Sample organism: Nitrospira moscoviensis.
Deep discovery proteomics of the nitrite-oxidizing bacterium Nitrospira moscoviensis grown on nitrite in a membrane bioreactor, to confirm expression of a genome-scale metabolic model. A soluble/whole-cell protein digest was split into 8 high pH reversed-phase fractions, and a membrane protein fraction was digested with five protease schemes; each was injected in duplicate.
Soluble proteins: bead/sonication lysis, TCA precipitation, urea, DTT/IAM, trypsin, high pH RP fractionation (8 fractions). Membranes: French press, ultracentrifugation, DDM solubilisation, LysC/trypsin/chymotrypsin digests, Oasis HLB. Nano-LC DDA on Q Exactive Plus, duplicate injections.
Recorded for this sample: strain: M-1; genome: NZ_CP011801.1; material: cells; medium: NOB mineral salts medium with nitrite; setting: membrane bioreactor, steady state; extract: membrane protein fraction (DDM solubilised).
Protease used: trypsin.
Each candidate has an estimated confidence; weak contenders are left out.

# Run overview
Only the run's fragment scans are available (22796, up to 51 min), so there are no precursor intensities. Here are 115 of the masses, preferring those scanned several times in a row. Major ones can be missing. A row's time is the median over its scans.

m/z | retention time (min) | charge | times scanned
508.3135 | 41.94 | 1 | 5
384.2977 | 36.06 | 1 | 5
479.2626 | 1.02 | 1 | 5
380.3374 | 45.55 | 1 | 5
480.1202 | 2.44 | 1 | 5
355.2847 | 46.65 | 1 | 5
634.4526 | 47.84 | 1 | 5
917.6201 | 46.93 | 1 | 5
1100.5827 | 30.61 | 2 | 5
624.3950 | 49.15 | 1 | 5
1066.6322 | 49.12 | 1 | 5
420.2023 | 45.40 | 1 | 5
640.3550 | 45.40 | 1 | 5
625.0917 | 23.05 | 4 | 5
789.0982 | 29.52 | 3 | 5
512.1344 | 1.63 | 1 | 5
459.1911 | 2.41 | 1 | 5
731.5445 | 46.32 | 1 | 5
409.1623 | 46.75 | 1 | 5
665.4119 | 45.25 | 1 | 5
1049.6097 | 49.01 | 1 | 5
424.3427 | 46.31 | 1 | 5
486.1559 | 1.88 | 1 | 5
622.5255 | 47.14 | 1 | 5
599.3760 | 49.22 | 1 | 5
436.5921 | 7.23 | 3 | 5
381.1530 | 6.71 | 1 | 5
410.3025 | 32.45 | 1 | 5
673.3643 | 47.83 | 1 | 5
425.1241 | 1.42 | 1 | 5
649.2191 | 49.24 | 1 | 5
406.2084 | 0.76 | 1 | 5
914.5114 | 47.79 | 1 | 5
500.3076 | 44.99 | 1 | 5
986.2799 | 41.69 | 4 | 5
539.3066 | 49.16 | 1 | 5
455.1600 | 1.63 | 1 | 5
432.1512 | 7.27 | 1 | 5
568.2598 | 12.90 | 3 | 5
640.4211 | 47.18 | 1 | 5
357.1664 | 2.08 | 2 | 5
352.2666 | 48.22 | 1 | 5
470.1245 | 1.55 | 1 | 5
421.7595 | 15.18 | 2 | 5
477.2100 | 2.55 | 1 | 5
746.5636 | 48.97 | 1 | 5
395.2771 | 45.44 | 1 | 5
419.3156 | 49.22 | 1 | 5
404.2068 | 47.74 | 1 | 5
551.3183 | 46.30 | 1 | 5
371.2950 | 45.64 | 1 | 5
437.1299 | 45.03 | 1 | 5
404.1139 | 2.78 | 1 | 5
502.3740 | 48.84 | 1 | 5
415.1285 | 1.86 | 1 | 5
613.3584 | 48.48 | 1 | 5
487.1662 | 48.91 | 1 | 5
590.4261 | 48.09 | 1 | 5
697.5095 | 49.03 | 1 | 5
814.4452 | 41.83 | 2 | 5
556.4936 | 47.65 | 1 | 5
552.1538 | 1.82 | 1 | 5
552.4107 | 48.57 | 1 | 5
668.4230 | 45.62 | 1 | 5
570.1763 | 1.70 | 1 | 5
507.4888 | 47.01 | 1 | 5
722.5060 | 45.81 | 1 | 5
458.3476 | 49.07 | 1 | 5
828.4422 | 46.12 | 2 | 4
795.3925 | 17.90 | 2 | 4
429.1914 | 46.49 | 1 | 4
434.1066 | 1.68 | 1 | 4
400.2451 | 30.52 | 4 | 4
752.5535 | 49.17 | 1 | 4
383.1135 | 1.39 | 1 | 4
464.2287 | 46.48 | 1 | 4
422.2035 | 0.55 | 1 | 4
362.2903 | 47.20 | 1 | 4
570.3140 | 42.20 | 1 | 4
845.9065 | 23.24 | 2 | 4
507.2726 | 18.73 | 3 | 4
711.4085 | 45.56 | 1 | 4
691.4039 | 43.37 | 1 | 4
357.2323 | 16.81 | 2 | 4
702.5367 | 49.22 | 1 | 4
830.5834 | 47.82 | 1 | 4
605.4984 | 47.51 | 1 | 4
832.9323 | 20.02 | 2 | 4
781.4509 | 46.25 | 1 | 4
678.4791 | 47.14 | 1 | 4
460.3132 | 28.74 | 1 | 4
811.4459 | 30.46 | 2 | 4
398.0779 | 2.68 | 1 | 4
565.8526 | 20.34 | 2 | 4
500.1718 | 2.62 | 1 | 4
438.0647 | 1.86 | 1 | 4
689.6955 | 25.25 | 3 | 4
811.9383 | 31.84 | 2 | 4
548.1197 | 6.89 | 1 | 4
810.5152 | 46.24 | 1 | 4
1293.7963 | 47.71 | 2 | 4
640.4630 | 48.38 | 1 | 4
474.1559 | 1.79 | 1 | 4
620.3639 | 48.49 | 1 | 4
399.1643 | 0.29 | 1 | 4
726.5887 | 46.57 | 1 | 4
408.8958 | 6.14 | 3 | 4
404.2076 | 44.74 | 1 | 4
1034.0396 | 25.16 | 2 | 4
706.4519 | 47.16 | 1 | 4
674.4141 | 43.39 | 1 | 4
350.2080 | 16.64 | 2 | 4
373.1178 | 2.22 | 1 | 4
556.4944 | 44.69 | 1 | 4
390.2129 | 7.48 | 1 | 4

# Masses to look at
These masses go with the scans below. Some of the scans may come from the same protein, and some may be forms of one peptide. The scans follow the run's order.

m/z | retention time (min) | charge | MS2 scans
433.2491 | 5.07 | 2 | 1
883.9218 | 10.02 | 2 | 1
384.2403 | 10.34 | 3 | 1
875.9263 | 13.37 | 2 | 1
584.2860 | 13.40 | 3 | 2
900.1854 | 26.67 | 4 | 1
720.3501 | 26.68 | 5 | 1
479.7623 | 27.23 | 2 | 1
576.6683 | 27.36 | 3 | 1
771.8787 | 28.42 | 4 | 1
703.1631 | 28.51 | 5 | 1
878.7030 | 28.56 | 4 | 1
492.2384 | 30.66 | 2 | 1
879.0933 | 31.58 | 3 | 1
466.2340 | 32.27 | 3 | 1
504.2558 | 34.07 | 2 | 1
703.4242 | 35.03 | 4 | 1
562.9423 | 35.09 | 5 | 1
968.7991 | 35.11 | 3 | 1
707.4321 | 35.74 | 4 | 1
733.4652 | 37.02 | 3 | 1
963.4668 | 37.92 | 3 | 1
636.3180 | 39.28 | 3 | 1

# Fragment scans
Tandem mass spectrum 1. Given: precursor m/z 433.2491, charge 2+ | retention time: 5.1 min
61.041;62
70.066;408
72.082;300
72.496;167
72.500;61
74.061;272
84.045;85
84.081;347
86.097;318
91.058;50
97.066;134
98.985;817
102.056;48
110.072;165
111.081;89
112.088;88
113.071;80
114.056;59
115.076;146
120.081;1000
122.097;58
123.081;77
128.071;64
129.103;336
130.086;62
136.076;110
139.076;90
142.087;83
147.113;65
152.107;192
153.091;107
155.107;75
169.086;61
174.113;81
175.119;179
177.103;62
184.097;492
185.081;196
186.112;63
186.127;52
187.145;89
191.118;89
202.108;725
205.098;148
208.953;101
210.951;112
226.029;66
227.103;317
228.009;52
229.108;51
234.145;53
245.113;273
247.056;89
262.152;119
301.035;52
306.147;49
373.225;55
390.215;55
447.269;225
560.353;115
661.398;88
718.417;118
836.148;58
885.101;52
Peptide: FGTIK[Carbamidomethyl]SR
Conf.: more likely than not, 75%
Lower-ranked matches: none close
Labelled peaks: 175.119 [y1] | 262.152 [y2] | 447.269 [y3] | 560.353 [y4] | 661.398 [y5] | 718.417 [y6] | 205.098 [b2] | 306.147 [b3] | 177.103 [a2] | 74.061 [imm(T)] | 86.097 [imm(L/I)] | 112.088 [imm(R-17)] | 120.081 [imm(F)]

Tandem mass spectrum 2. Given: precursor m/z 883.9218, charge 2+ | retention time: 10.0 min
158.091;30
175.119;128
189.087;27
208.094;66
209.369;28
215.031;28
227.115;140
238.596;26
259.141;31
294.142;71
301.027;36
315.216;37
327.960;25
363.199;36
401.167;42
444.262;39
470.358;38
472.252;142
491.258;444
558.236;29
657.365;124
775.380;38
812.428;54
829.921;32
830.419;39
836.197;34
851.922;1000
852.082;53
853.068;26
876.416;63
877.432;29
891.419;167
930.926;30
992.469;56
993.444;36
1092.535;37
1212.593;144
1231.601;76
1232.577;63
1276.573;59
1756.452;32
Peptide: SRVEGM[Oxidation]VTPSTDQSTR
Conf.: highly likely, 90%
Lower-ranked matches: none close
Labelled peaks: 175.119 [y1] | 363.199 [y3] | 491.258 [y4] | 891.419 [y8] | 992.469 [y9] | 472.252 [b4] | 775.380 [b7] | 158.091 [y1-17] | 259.141 [y2-17] | 1231.601 [y12-64] | 227.115 [b2-17] | 812.428 [b8-64] | 1212.593 [b12-64] | 315.216 [a3] | 851.922 [precursor-64^2] | 401.167 [internal PSTD]

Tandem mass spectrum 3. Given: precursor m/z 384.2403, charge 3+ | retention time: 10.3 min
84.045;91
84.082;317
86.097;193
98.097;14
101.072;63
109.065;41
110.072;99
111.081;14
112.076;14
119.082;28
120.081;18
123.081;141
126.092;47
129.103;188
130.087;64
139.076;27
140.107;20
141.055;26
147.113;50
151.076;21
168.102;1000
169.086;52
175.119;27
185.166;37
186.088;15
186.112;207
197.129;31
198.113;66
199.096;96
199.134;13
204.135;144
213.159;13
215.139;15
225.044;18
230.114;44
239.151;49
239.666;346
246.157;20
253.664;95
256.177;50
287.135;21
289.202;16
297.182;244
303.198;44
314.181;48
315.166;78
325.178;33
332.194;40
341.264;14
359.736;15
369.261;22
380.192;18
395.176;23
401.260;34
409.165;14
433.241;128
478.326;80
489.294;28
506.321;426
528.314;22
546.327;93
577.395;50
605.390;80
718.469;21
Peptide: VRLHVLTQGK
Conf.: almost certain, 99%
Lower-ranked matches: none close
Labelled peaks: 147.113 [y1] | 204.135 [y2] | 332.194 [y3] | 433.241 [y4] | 546.327 [y5] | 256.177 [b2] | 369.261 [b3] | 506.321 [b4] | 253.664 [b4^2] | 605.390 [b5] | 303.198 [b5^2] | 718.469 [b6] | 129.103 [y1-18] | 130.087 [y1-17] | 314.181 [y3-18] | 315.166 [y3-17] | 528.314 [y5-18] | 239.151 [b2-17] | 120.081 [b2-17^2] | 489.294 [b4-17] | 401.260 [b7-18^2] | 341.264 [a3] | 478.326 [a4] | 577.395 [a5] | 287.135 [internal TQG] | 84.045 [imm(Q-17)] | 84.082 [imm(K-17)] | 86.097 [imm(L/I)] | 101.072 [imm(Q)] | 110.072 [imm(H)]

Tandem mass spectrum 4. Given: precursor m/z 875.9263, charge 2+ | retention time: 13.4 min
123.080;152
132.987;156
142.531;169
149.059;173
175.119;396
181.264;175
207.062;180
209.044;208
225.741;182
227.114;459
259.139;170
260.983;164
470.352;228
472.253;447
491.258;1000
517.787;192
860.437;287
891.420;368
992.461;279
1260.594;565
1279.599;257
Against scan 2, the neutral mass is about 15.99 Da lighter. Recurring here: scan 2's b4, y1, y4, y8 and y9.
Peptide: SRVEGMVTPSTDQSTR
Conf.: highly likely, 90%
Lower-ranked matches: none close
Labelled peaks: 175.119 [y1] | 491.258 [y4] | 891.420 [y8] | 992.461 [y9] | 1279.599 [y12] | 472.253 [b4] | 860.437 [b8] | 1260.594 [b12] | 259.139 [y2-17] | 227.114 [b2-17]

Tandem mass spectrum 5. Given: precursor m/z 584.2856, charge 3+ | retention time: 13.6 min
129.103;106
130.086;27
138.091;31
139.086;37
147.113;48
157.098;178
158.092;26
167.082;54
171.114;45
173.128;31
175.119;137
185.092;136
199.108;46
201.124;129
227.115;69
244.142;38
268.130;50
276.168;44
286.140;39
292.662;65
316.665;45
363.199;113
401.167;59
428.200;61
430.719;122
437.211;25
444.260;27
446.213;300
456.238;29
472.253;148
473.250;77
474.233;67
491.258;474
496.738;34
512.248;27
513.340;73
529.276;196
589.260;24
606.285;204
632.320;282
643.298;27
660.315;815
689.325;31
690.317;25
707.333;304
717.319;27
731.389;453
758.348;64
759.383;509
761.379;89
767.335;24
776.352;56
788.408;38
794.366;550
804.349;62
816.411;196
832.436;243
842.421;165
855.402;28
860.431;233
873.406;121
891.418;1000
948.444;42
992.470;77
The same neutral mass as scan 4, at another charge and at about the same time. The peaks in common include scan 4's b4, b8, y1, y4, y8 and y9.
Peptide: SRVEGMVTPSTDQSTR
Conf.: almost certain, 99%
Lower-ranked matches: none close
Labelled peaks: 175.119 [y1] | 276.168 [y2] | 363.199 [y3] | 491.258 [y4] | 606.285 [y5] | 707.333 [y6] | 794.366 [y7] | 891.418 [y8] | 446.213 [y8^2] | 992.470 [y9] | 496.738 [y9^2] | 244.142 [b2] | 472.253 [b4] | 529.276 [b5] | 660.315 [b6] | 759.383 [b7] | 860.431 [b8] | 430.719 [b8^2] | 158.092 [y1-17] | 473.250 [y4-18] | 474.233 [y4-17] | 589.260 [y5-17] | 689.325 [y6-18] | 776.352 [y7-18] | 873.406 [y8-18] | 437.211 [y8-18^2] | 227.115 [b2-17] | 512.248 [b5-17] | 842.421 [b8-18] | 444.260 [a4] | 632.320 [a6] | 731.389 [a7] | 832.436 [a8] | 157.098 [internal PS-28] | 167.082 [internal PS-18] | 171.114 [internal TP-28] | 173.128 [internal VT-28] | 185.092 [internal PS] | 199.108 [internal TP] | 201.124 [internal VT] | 268.130 [internal VEG-18] | 286.140 [internal VEG] | 401.167 [internal PSTD]

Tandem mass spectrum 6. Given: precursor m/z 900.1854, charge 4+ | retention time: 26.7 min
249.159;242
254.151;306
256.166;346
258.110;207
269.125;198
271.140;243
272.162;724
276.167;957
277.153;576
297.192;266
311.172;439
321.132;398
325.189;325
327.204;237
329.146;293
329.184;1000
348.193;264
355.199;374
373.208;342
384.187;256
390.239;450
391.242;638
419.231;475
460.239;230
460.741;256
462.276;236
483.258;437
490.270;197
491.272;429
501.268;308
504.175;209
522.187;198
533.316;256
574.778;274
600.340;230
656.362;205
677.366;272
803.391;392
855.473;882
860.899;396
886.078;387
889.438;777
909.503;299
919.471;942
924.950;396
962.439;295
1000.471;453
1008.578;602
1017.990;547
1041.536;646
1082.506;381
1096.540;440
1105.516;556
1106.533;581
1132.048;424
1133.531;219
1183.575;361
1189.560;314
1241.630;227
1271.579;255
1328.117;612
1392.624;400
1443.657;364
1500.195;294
Peptide: TAVTQVLTEGGYDVEWKDEQTVHTGYREETR
Conf.: almost certain, 99%
Lower-ranked matches: none close
Labelled peaks: 276.167 [y2] | 574.778 [y9^2] | 803.391 [y13^2] | 860.899 [y14^2] | 924.950 [y15^2] | 1017.990 [y16^2] | 1082.506 [y17^2] | 1132.048 [y18^2] | 1189.560 [y19^2] | 1328.117 [y22^2] | 1392.624 [y23^2] | 962.439 [y24^3] | 272.162 [b3] | 373.208 [b4] | 501.268 [b5] | 600.340 [b6] | 254.151 [b3-18] | 355.199 [b4-18] | 483.258 [b5-18] | 311.172 [internal VTQ-18] | 329.184 [internal VTQ]

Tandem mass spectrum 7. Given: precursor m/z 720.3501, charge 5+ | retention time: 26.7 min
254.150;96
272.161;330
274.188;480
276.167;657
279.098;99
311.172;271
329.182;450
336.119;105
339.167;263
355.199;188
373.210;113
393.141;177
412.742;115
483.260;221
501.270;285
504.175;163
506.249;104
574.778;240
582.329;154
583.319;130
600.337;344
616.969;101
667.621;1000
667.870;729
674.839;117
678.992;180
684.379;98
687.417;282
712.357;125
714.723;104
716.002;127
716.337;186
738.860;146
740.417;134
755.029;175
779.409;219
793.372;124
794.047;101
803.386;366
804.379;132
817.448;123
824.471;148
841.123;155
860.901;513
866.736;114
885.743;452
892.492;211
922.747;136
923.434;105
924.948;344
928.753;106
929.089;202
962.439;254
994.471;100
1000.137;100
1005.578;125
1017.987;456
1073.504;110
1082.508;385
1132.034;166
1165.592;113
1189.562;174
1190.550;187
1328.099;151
The same neutral mass as scan 6, at another charge and at about the same time. The peaks in common include scan 6's y14^2, y15^2, y16^2, y17^2, y18^2, y19^2, y22^2 and y24^3.
Peptide: TAVTQVLTEGGYDVEWKDEQTVHTGYREETR
Conf.: almost certain, 99%
Lower-ranked matches: none close
Labelled peaks: 276.167 [y2] | 506.249 [y8^2] | 574.778 [y9^2] | 674.839 [y11^2] | 738.860 [y12^2] | 803.386 [y13^2] | 860.901 [y14^2] | 924.948 [y15^2] | 616.969 [y15^3] | 1017.987 [y16^2] | 678.992 [y16^3] | 1082.508 [y17^2] | 1132.034 [y18^2] | 755.029 [y18^3] | 1189.562 [y19^2] | 793.372 [y19^3] | 866.736 [y21^3] | 1328.099 [y22^2] | 885.743 [y22^3] | 928.753 [y23^3] | 962.439 [y24^3] | 1000.137 [y25^3] | 272.161 [b3] | 373.210 [b4] | 501.270 [b5] | 600.337 [b6] | 994.471 [y8-17] | 1073.504 [y17-18^2] | 254.150 [b3-18] | 355.199 [b4-18] | 483.260 [b5-18] | 582.329 [b6-18] | 279.098 [internal YD] | 311.172 [internal VTQ-18] | 329.182 [internal VTQ] | 336.119 [internal GYD] | 393.141 [internal GGYD] | 929.089 [y23^3 13C]

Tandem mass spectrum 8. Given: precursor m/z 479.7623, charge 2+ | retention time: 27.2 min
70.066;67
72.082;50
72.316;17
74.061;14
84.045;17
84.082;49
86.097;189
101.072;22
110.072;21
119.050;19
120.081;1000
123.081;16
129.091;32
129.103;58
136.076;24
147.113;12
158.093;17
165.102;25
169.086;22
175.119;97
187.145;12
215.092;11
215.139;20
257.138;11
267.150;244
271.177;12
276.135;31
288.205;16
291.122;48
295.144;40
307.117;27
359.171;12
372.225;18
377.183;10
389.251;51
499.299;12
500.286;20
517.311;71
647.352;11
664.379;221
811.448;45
Peptide: FFFQTLR
Conf.: almost certain, 99%
Lower-ranked matches: none close
Labelled peaks: 175.119 [y1] | 288.205 [y2] | 389.251 [y3] | 517.311 [y4] | 664.379 [y5] | 811.448 [y6] | 295.144 [b2] | 158.093 [y1-17] | 271.177 [y2-17] | 372.225 [y3-17] | 499.299 [y4-18] | 500.286 [y4-17] | 647.352 [y5-17] | 267.150 [a2] | 187.145 [internal TL-28] | 215.139 [internal TL] | 276.135 [internal FQ] | 359.171 [internal FQT-18] | 377.183 [internal FQT] | 74.061 [imm(T)] | 84.045 [imm(Q-17)] | 86.097 [imm(L/I)] | 101.072 [imm(Q)] | 120.081 [imm(F)]

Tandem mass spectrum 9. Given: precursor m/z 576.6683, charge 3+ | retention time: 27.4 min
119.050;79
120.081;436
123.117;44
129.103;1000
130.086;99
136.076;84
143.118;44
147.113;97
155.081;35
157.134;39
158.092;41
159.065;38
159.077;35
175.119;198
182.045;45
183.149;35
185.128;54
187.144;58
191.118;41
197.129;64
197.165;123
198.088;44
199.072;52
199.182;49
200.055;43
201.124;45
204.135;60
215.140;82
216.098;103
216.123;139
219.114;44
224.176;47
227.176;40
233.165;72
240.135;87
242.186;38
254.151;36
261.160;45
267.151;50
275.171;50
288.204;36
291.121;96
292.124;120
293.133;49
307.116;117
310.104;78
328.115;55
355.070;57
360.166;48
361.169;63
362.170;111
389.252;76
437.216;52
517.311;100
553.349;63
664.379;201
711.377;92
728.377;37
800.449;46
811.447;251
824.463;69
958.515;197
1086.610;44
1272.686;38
Relative to scan 8, this peptide measures about 769.47 Da heavier. The peaks in common include scan 8's y1, y2, y3, y4, y5 and y6.
Peptide: KLLTGEKFFFQTLR
Conf.: almost certain, 99%
Lower-ranked matches: none close
Labelled peaks: 175.119 [y1] | 288.204 [y2] | 389.252 [y3] | 517.311 [y4] | 664.379 [y5] | 811.447 [y6] | 958.515 [y7] | 1086.610 [y8] | 1272.686 [y10] | 800.449 [y13^2] | 242.186 [b2] | 158.092 [y1-17] | 224.176 [b2-18] | 120.081 [imm(F)]

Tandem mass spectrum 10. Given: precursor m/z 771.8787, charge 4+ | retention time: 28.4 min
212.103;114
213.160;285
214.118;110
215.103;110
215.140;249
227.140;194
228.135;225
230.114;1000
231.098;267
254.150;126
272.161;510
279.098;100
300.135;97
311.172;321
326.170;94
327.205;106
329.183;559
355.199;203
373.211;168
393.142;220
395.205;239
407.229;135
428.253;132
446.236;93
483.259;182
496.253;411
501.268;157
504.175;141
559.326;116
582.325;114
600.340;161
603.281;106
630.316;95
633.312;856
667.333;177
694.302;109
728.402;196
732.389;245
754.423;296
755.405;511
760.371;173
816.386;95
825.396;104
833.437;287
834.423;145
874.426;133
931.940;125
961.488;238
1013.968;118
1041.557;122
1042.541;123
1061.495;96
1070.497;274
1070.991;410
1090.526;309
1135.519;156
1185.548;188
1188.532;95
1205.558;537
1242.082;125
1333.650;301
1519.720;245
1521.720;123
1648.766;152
Peptide: TAVTQVLTEGGYDVEWKDEQTVHTGYR picked at isotope +2
Conf.: almost certain, 99%
Lower-ranked matches: none close
Labelled peaks: 395.205 [y3] | 496.253 [y4] | 633.312 [y5] | 732.389 [y6] | 833.437 [y7] | 961.488 [y8] | 1090.526 [y9] | 1205.558 [y10] | 603.281 [y10^2] | 1333.650 [y11] | 667.333 [y11^2] | 1519.720 [y12] | 760.371 [y12^2] | 1648.766 [y13] | 874.426 [y14^2] | 931.940 [y15^2] | 1070.497 [y18^2] | 1185.548 [y20^2] | 1242.082 [y21^2] | 272.161 [b3] | 373.211 [b4] | 501.268 [b5] | 600.340 [b6] | 1061.495 [b19^2] | 1188.532 [y10-17] | 254.150 [b3-18] | 355.199 [b4-18] | 483.259 [b5-18] | 582.325 [b6-18] | 212.103 [internal TQ-18] | 213.160 [internal VL] | 215.103 [internal DV] | 215.140 [internal LT] | 228.135 [internal QV] | 230.114 [internal TQ] | 231.098 [internal TE] | 279.098 [internal YD] | 311.172 [internal VTQ-18] | 329.183 [internal VTQ] | 393.142 [internal GGYD] | 428.253 [internal VTQV] | 1070.991 [y18^2 13C]

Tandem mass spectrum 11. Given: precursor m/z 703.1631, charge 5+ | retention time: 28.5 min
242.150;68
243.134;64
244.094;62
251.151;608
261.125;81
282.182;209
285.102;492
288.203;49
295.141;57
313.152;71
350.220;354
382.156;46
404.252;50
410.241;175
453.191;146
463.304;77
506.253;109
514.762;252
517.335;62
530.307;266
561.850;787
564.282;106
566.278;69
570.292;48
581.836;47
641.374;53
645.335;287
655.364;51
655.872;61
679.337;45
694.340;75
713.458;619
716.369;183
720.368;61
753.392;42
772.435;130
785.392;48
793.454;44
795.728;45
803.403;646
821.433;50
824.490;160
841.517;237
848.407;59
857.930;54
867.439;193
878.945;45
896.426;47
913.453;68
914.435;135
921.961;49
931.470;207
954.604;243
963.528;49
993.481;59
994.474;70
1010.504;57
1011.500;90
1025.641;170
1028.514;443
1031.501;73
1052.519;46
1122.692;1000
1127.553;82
Peptide: LHVLTQGKDGIFMSWKDQQSALPQSADNQLR
Conf.: highly likely, 90%
Lower-ranked matches: none close
Labelled peaks: 288.203 [y2] | 530.307 [y4] | 645.335 [y5] | 716.369 [y6] | 803.403 [y7] | 931.470 [y8] | 1028.514 [y9] | 514.762 [y9^2] | 251.151 [b2] | 350.220 [b3] | 463.304 [b4] | 581.836 [b11^2] | 655.364 [b12^2] | 785.392 [y7-18] | 913.453 [y8-18] | 914.435 [y8-17] | 1010.504 [y9-18] | 506.253 [y9-17^2] | 282.182 [internal ALP] | 295.141 [internal PQS-18] | 313.152 [internal PQS] | 410.241 [internal ALPQ]

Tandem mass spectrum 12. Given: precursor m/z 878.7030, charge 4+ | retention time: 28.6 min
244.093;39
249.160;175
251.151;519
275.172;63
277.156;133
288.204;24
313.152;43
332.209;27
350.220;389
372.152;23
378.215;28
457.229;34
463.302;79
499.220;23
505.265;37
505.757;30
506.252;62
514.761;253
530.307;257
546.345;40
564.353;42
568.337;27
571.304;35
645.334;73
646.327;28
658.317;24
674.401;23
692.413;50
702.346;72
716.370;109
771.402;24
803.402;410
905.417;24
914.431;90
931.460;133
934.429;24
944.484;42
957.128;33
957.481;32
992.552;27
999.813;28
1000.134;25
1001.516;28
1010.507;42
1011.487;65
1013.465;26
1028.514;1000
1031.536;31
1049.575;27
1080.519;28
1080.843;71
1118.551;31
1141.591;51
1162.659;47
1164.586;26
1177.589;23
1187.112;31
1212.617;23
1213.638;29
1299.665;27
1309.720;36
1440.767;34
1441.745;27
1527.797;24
The same neutral mass as scan 11, in a different charge state and at about the same time. Shared peaks include that scan's y2, y4, y5, y6, y7, y8, y9 and y9^2.
Peptide: LHVLTQGKDGIFMSWKDQQSALPQSADNQLR
Conf.: almost certain, 99%
Lower-ranked matches: none close
Labelled peaks: 288.204 [y2] | 530.307 [y4] | 645.334 [y5] | 716.370 [y6] | 803.402 [y7] | 931.460 [y8] | 1028.514 [y9] | 514.761 [y9^2] | 1141.591 [y10] | 571.304 [y10^2] | 1299.665 [y12] | 251.151 [b2] | 350.220 [b3] | 463.302 [b4] | 564.353 [b5] | 692.413 [b6] | 992.552 [b9] | 1049.575 [b10] | 1162.659 [b11] | 1309.720 [b12] | 1440.767 [b13] | 1527.797 [b14] | 914.431 [y8-17] | 457.229 [y8-18^2] | 1010.507 [y9-18] | 1011.487 [y9-17] | 505.757 [y9-18^2] | 506.252 [y9-17^2] | 332.209 [b3-18] | 546.345 [b5-18] | 674.401 [b6-18] | 1177.589 [b21-17^2] | 244.093 [internal DQ] | 313.152 [internal PQS] | 372.152 [internal DQQ] | 499.220 [internal PQSAD]

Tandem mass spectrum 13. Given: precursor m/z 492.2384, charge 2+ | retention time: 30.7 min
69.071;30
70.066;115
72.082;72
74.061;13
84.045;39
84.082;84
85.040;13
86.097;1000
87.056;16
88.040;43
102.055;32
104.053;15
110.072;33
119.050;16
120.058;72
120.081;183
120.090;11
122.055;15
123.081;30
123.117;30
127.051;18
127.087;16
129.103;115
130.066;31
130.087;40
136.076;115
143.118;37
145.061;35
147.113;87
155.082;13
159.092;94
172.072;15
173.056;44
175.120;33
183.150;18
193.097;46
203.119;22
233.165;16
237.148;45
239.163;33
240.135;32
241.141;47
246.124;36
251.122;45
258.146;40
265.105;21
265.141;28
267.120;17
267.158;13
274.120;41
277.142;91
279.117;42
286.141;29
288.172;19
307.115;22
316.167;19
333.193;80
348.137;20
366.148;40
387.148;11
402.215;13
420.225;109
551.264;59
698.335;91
Peptide: DGIFMSWK
Conf.: almost certain, 99%
Lower-ranked matches: none close
Labelled peaks: 147.113 [y1] | 333.193 [y2] | 420.225 [y3] | 551.264 [y4] | 698.335 [y5] | 173.056 [b2] | 286.141 [b3] | 129.103 [y1-18] | 130.087 [y1-17] | 316.167 [y2-17] | 402.215 [y3-18] | 88.040 [a1] | 145.061 [a2] | 258.146 [a3] | 246.124 [internal SW-28] | 251.122 [internal FM-28] | 274.120 [internal SW] | 279.117 [internal FM] | 348.137 [internal FMS-18] | 366.148 [internal FMS] | 84.082 [imm(K-17)] | 86.097 [imm(L/I)] | 104.053 [imm(M)] | 120.081 [imm(F)] | 159.092 [imm(W)]

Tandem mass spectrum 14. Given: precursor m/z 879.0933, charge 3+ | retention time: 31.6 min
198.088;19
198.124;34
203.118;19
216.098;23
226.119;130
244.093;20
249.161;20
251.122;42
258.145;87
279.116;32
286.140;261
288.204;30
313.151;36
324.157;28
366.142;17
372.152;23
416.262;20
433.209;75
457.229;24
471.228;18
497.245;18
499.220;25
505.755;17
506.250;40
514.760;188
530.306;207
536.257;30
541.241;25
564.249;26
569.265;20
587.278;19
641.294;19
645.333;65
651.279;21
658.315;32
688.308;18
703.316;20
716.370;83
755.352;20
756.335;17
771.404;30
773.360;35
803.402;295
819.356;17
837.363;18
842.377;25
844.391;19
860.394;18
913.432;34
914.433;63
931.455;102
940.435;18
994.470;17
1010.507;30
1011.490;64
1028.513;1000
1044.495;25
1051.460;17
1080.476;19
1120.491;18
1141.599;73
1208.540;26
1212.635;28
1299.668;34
Relative to scan 11, the neutral mass is about 876.52 Da lighter. Shared peaks include that scan's y2, y4, y5, y6, y7, y8, y9 and y9^2.
Peptide: DGIFMSWKDQQSALPQSADNQLR
Conf.: almost certain, 99%
Lower-ranked matches: none close
Labelled peaks: 288.204 [y2] | 416.262 [y3] | 530.306 [y4] | 645.333 [y5] | 716.370 [y6] | 803.402 [y7] | 931.455 [y8] | 1028.513 [y9] | 514.760 [y9^2] | 1141.599 [y10] | 1212.635 [y11] | 1299.668 [y12] | 286.140 [b3] | 433.209 [b4] | 564.249 [b5] | 651.279 [b6] | 837.363 [b7] | 1080.476 [b9] | 1208.540 [b10] | 914.433 [y8-17] | 457.229 [y8-18^2] | 1010.507 [y9-18] | 1011.490 [y9-17] | 505.755 [y9-18^2] | 506.250 [y9-17^2] | 819.356 [b7-18] | 703.316 [b12-18^2] | 844.391 [b15-17^2] | 258.145 [a3] | 536.257 [a5] | 198.088 [internal QS-18] | 198.124 [internal PQ-28] | 216.098 [internal QS] | 226.119 [internal PQ] | 244.093 [internal DQ] | 251.122 [internal FM-28] | 279.116 [internal FM] | 313.151 [internal PQS] | 372.152 [internal DQQ]

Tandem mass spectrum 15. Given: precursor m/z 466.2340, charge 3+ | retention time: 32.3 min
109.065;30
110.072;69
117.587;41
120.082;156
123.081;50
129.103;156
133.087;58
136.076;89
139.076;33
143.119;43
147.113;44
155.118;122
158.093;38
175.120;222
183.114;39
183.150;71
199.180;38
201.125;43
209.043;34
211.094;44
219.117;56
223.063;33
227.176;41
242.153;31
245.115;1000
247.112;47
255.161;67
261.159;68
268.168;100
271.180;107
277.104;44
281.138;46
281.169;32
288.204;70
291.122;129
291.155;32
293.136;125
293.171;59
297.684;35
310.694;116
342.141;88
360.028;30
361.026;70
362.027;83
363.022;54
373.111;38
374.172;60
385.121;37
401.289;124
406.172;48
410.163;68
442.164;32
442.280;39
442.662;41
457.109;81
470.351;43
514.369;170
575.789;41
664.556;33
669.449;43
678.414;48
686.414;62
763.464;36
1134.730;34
Peptide: unidentified

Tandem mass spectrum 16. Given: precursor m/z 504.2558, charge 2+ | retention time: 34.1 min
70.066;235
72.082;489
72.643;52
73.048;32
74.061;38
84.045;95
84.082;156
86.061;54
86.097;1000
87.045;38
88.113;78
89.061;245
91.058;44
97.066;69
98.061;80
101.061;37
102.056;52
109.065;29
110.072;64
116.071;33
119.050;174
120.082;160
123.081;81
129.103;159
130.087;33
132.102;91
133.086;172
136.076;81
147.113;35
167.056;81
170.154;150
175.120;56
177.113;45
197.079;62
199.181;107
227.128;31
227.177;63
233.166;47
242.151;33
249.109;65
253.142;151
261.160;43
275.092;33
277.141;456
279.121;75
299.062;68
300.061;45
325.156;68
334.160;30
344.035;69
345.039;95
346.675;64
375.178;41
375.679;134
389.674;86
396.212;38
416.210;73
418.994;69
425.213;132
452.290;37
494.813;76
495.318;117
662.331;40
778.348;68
Peptide: unknown

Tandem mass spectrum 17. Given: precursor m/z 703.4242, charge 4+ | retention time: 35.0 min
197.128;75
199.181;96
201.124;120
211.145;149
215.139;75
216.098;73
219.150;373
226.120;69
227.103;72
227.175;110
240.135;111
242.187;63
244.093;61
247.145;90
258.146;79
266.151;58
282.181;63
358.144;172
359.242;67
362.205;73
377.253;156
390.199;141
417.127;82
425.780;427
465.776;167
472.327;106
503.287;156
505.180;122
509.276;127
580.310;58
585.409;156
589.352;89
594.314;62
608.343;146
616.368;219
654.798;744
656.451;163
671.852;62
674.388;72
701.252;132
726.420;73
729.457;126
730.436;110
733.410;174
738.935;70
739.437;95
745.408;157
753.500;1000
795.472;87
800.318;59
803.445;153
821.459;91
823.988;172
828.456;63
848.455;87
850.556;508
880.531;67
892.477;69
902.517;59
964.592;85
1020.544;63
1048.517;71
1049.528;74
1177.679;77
Peptide: ALKGQIDKIAHSTLLGLSNPPAILLAR
Conf.: highly likely, 90%
Lower-ranked matches: none close
Labelled peaks: 359.242 [y3] | 472.327 [y4] | 585.409 [y5] | 656.451 [y6] | 753.500 [y7] | 377.253 [y7^2] | 850.556 [y8] | 425.780 [y8^2] | 964.592 [y9] | 726.420 [b7] | 738.935 [b14^2] | 795.472 [b15^2] | 823.988 [b16^2] | 880.531 [b17^2] | 616.368 [b18^3] | 240.135 [internal GLS-18] | 258.146 [internal GLS] | 266.151 [internal PPA] | 282.181 [internal PAI] | 739.437 [b14^2 13C]

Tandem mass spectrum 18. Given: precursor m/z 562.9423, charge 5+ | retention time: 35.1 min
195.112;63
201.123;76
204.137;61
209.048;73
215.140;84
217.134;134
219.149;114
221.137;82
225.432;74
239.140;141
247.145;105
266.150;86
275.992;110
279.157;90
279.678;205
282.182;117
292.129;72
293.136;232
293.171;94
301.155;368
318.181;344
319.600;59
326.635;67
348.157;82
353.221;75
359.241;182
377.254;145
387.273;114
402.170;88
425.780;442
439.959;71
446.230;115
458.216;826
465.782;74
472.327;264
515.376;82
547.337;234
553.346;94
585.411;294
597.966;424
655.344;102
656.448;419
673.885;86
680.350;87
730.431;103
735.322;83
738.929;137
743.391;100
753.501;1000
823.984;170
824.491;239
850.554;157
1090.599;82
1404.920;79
Same neutral mass as scan 17, at another charge and at about the same time. Shared peaks include that scan's y3, y4, y5, y6, y7, y7^2, y8 and y8^2.
Peptide: ALKGQIDKIAHSTLLGLSNPPAILLAR
Conf.: highly likely, 90%
Lower-ranked matches: none close
Labelled peaks: 359.241 [y3] | 472.327 [y4] | 585.411 [y5] | 656.448 [y6] | 753.501 [y7] | 377.254 [y7^2] | 850.554 [y8] | 425.780 [y8^2] | 738.929 [b14^2] | 823.984 [b16^2] | 353.221 [b4-17] | 266.150 [internal PPA] | 282.182 [internal PAI] | 824.491 [b16^2 13C]

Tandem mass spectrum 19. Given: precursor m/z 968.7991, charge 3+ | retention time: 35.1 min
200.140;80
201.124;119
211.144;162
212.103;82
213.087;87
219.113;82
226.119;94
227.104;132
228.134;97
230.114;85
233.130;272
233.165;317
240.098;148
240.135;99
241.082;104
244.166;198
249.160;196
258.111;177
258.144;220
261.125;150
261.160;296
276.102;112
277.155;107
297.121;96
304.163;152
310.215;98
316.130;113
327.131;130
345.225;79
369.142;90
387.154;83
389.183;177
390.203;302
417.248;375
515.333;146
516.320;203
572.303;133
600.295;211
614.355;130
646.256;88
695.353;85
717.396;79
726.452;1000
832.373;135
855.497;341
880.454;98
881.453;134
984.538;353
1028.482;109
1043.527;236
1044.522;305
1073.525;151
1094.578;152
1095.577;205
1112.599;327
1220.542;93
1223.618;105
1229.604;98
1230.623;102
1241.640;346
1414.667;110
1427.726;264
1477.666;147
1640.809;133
Peptide: YLWHPFTQM[Oxidation]QEWEQEEPLVIER
Conf.: almost certain, 99%
Lower-ranked matches: none close
Labelled peaks: 304.163 [y2] | 417.248 [y3] | 516.320 [y4] | 726.452 [y6] | 855.497 [y7] | 984.538 [y8] | 1112.599 [y9] | 1241.640 [y10] | 1427.726 [y11] | 277.155 [b2] | 600.295 [b4] | 1073.525 [b8] | 1477.666 [b11] | 832.373 [b12^2] | 1094.578 [y9-18] | 1095.577 [y9-17] | 249.160 [a2] | 572.303 [a4] | 211.144 [internal PL] | 212.103 [internal TQ-18] | 227.104 [internal EP] | 230.114 [internal TQ] | 240.098 [internal QE-18] | 258.111 [internal QE] | 276.102 [internal QM[Oxidation]] | 310.215 [internal PLV] | 316.130 [internal EW] | 369.142 [internal EQE-18] | 387.154 [internal EQE]

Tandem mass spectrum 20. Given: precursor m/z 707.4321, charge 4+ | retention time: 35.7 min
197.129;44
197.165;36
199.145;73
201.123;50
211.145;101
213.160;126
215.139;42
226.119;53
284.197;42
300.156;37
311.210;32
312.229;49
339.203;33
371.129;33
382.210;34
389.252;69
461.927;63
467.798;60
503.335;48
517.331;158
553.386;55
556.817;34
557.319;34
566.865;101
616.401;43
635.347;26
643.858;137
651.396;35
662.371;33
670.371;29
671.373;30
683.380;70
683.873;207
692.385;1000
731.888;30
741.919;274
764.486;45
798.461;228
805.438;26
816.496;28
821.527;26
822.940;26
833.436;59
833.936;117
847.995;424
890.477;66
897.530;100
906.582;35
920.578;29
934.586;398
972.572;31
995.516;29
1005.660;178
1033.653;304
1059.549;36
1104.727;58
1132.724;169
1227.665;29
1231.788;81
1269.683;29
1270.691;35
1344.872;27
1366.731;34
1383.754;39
Peptide: GLLIRPLGNVVVLVPPLSVSREELTR
Conf.: highly likely, 90%
Lower-ranked matches: none close
Labelled peaks: 389.252 [y3] | 890.477 [y7] | 643.858 [y11^2] | 1383.754 [y12] | 692.385 [y12^2] | 461.927 [y12^3] | 741.919 [y13^2] | 798.461 [y14^2] | 847.995 [y15^2] | 897.530 [y16^2] | 284.197 [b3] | 553.386 [b5] | 934.586 [b9] | 467.798 [b9^2] | 1033.653 [b10] | 517.331 [b10^2] | 1132.724 [b11] | 566.865 [b11^2] | 1231.788 [b12] | 616.401 [b12^2] | 1344.872 [b13] | 1059.549 [y9-17] | 1269.683 [y11-17] | 635.347 [y11-17^2] | 1366.731 [y12-17] | 683.380 [y12-18^2] | 683.873 [y12-17^2] | 1005.660 [a10] | 1104.727 [a11] | 197.129 [internal VP] | 199.145 [internal VV] | 201.123 [internal LS] | 211.145 [internal PL] | 213.160 [internal VL] | 215.139 [internal LT] | 312.229 [internal VVL] | 382.210 [internal PLGN] | 1270.691 [y11-17 13C]

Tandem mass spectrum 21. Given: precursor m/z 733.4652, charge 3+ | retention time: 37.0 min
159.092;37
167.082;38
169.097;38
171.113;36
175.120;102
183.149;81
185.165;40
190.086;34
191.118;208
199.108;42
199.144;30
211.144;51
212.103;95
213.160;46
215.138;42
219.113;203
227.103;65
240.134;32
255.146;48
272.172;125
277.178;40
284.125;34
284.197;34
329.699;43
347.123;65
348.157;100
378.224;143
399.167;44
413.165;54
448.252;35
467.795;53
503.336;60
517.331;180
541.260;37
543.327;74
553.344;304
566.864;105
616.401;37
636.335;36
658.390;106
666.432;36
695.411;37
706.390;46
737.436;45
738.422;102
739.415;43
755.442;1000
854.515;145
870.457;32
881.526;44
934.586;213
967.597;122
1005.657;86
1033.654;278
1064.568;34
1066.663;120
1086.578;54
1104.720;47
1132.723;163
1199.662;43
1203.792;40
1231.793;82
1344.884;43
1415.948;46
Compared with scan 20, the neutral mass is about 628.33 Da lighter. The peaks in common include scan 20's b9^2, b10, b10^2, b11, b11^2, b12, b12^2 and b13. Shifted by that mass, divided by the ion's charge: that scan's y11^2 to 329.699 (y6^2 here), y12 to 755.442 (y7 here), y12^2 to 378.224 (y7^2 here).
Peptide: GLLIRPLGNVVVLVPPLSVSR
Conf.: almost certain, 99%
Lower-ranked matches: none close
Labelled peaks: 175.120 [y1] | 448.252 [y4] | 658.390 [y6] | 329.699 [y6^2] | 755.442 [y7] | 378.224 [y7^2] | 854.515 [y8] | 967.597 [y9] | 1066.663 [y10] | 171.113 [b2] | 284.197 [b3] | 934.586 [b9] | 467.795 [b9^2] | 1033.654 [b10] | 517.331 [b10^2] | 1132.723 [b11] | 566.864 [b11^2] | 1231.793 [b12] | 616.401 [b12^2] | 1344.884 [b13] | 543.327 [y5-18] | 737.436 [y7-18] | 738.422 [y7-17] | 1005.657 [a10] | 1203.792 [a12] | 183.149 [internal PL-28] | 185.165 [internal VL-28] | 199.144 [internal VV] | 211.144 [internal PL] | 213.160 [internal VL]

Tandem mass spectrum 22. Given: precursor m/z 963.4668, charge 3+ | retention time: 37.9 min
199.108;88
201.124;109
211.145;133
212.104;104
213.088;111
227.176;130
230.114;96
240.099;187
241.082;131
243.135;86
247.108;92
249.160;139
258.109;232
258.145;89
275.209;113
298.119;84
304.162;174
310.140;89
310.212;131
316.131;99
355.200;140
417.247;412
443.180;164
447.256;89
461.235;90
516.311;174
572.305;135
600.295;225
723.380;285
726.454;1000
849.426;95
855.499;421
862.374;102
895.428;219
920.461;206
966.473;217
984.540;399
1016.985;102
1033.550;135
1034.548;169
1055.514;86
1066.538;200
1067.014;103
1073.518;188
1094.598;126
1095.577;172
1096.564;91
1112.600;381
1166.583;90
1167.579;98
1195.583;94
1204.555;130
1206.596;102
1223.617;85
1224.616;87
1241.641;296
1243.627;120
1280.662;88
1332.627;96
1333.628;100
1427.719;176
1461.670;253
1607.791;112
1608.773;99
Against scan 19, this peptide measures about 16.00 Da lighter. Recurring here: scan 19's y3, y4, y6, y7, y8, y9, y10 and y11. Shifted by that mass: that scan's b11 to 1461.670.
Peptide: YLWHPFTQMQEWEQEEPLVIER
Conf.: almost certain, 99%
Lower-ranked matches: none close
Labelled peaks: 304.162 [y2] | 417.247 [y3] | 516.311 [y4] | 726.454 [y6] | 855.499 [y7] | 984.540 [y8] | 1112.600 [y9] | 1241.641 [y10] | 1427.719 [y11] | 600.295 [b4] | 1073.518 [b8] | 1204.555 [b9] | 1332.627 [b10] | 1461.670 [b11] | 1094.598 [y9-18] | 1095.577 [y9-17] | 1223.617 [y10-18] | 1224.616 [y10-17] | 1055.514 [b8-18] | 249.160 [a2] | 211.145 [internal PL] | 212.104 [internal TQ-18] | 230.114 [internal TQ] | 240.099 [internal QE-18] | 243.135 [internal IE] | 258.109 [internal QE] | 298.119 [internal EW-18] | 310.212 [internal PLV] | 316.131 [internal EW] | 1333.628 [b10 13C]

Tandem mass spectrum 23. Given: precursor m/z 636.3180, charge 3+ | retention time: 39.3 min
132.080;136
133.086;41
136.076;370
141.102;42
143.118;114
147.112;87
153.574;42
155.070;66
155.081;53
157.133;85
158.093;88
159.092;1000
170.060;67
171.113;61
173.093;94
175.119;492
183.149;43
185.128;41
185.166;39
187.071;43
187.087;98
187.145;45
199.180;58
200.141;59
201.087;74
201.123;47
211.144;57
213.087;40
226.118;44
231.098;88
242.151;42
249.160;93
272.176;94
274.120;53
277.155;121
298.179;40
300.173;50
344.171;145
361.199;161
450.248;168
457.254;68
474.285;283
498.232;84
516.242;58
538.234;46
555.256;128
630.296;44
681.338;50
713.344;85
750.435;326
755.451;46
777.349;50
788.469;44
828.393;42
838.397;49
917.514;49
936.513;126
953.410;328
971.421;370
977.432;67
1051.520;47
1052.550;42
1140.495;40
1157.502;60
Peptide: EETRGPWDWLYLWR
Conf.: highly likely, 90%
Lower-ranked matches: none close
Labelled peaks: 175.119 [y1] | 361.199 [y2] | 474.285 [y3] | 750.435 [y5] | 936.513 [y6] | 516.242 [b4] | 971.421 [b8] | 1157.502 [b9] | 158.093 [y1-17] | 344.171 [y2-17] | 457.254 [y3-17] | 498.232 [b4-18] | 555.256 [b5-18] | 838.397 [b7-18] | 953.410 [b8-18] | 231.098 [a2] | 155.081 [internal GP] | 249.160 [internal LY-28] | 272.176 [internal WL-28] | 277.155 [internal LY] | 300.173 [internal WL] | 136.076 [imm(Y)] | 159.092 [imm(W)]

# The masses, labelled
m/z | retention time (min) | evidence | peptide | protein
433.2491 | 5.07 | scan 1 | FGTIK[Carbamidomethyl]SR (uncertain) | Lipoprotein (A0A0K2G9E7), if the peptide is right
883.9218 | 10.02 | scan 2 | SRVEGM[Oxidation]VTPSTDQSTR | Lipoprotein (A0A0K2G9E7)
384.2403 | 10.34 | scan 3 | VRLHVLTQGK | Lipoprotein (A0A0K2G9E7)
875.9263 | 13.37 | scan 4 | SRVEGMVTPSTDQSTR | Lipoprotein (A0A0K2G9E7)
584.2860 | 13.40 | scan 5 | SRVEGMVTPSTDQSTR | Lipoprotein (A0A0K2G9E7)
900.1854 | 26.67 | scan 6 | TAVTQVLTEGGYDVEWKDEQTVHTGYREETR | Lipoprotein (A0A0K2G9E7)
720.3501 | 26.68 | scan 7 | TAVTQVLTEGGYDVEWKDEQTVHTGYREETR | Lipoprotein (A0A0K2G9E7)
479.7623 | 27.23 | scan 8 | FFFQTLR | TIGR00266 family protein (A0A0K2GJ25)
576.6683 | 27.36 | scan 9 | KLLTGEKFFFQTLR | TIGR00266 family protein (A0A0K2GJ25)
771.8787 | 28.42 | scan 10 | TAVTQVLTEGGYDVEWKDEQTVHTGYR picked at isotope +2 | Lipoprotein (A0A0K2G9E7)
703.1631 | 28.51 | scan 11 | LHVLTQGKDGIFMSWKDQQSALPQSADNQLR | Lipoprotein (A0A0K2G9E7)
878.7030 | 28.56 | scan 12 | LHVLTQGKDGIFMSWKDQQSALPQSADNQLR | Lipoprotein (A0A0K2G9E7)
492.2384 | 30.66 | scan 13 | DGIFMSWK | Lipoprotein (A0A0K2G9E7)
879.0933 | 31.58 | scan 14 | DGIFMSWKDQQSALPQSADNQLR | Lipoprotein (A0A0K2G9E7)
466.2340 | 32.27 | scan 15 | unlabelled | -
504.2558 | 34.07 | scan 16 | unlabelled | -
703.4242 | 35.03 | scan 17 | ALKGQIDKIAHSTLLGLSNPPAILLAR | bioA
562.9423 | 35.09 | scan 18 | ALKGQIDKIAHSTLLGLSNPPAILLAR | bioA
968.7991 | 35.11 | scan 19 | YLWHPFTQM[Oxidation]QEWEQEEPLVIER | bioA
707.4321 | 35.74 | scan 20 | GLLIRPLGNVVVLVPPLSVSREELTR | bioA
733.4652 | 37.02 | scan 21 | GLLIRPLGNVVVLVPPLSVSR | bioA
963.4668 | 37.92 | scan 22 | YLWHPFTQMQEWEQEEPLVIER | bioA
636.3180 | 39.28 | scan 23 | EETRGPWDWLYLWR | Lipoprotein (A0A0K2G9E7)

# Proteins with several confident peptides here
- Scans 2, 3, 4, 5, 6, 7, 10, 11, 12, 13, 14 and 23: 8 peptides of Lipoprotein (NITMOv2_1165, A0A0K2G9E7). These scans cover residues 42-82 and 88-136 of its 145 residues. Scan 1 may belong here too.
- Scans 8 and 9: 2 peptides of TIGR00266 family protein (NITMOv2_4561, A0A0K2GJ25). These scans cover residues 55-68 of its 227 residues.
- Scans 17, 18, 19, 20, 21 and 22: 4 peptides of Adenosylmethionine-8-amino-7-oxononanoate aminotransferase (bioA, A0A0K2GFS8). These scans cover residues 17-38, 74-100 and 415-440 of its 455 residues.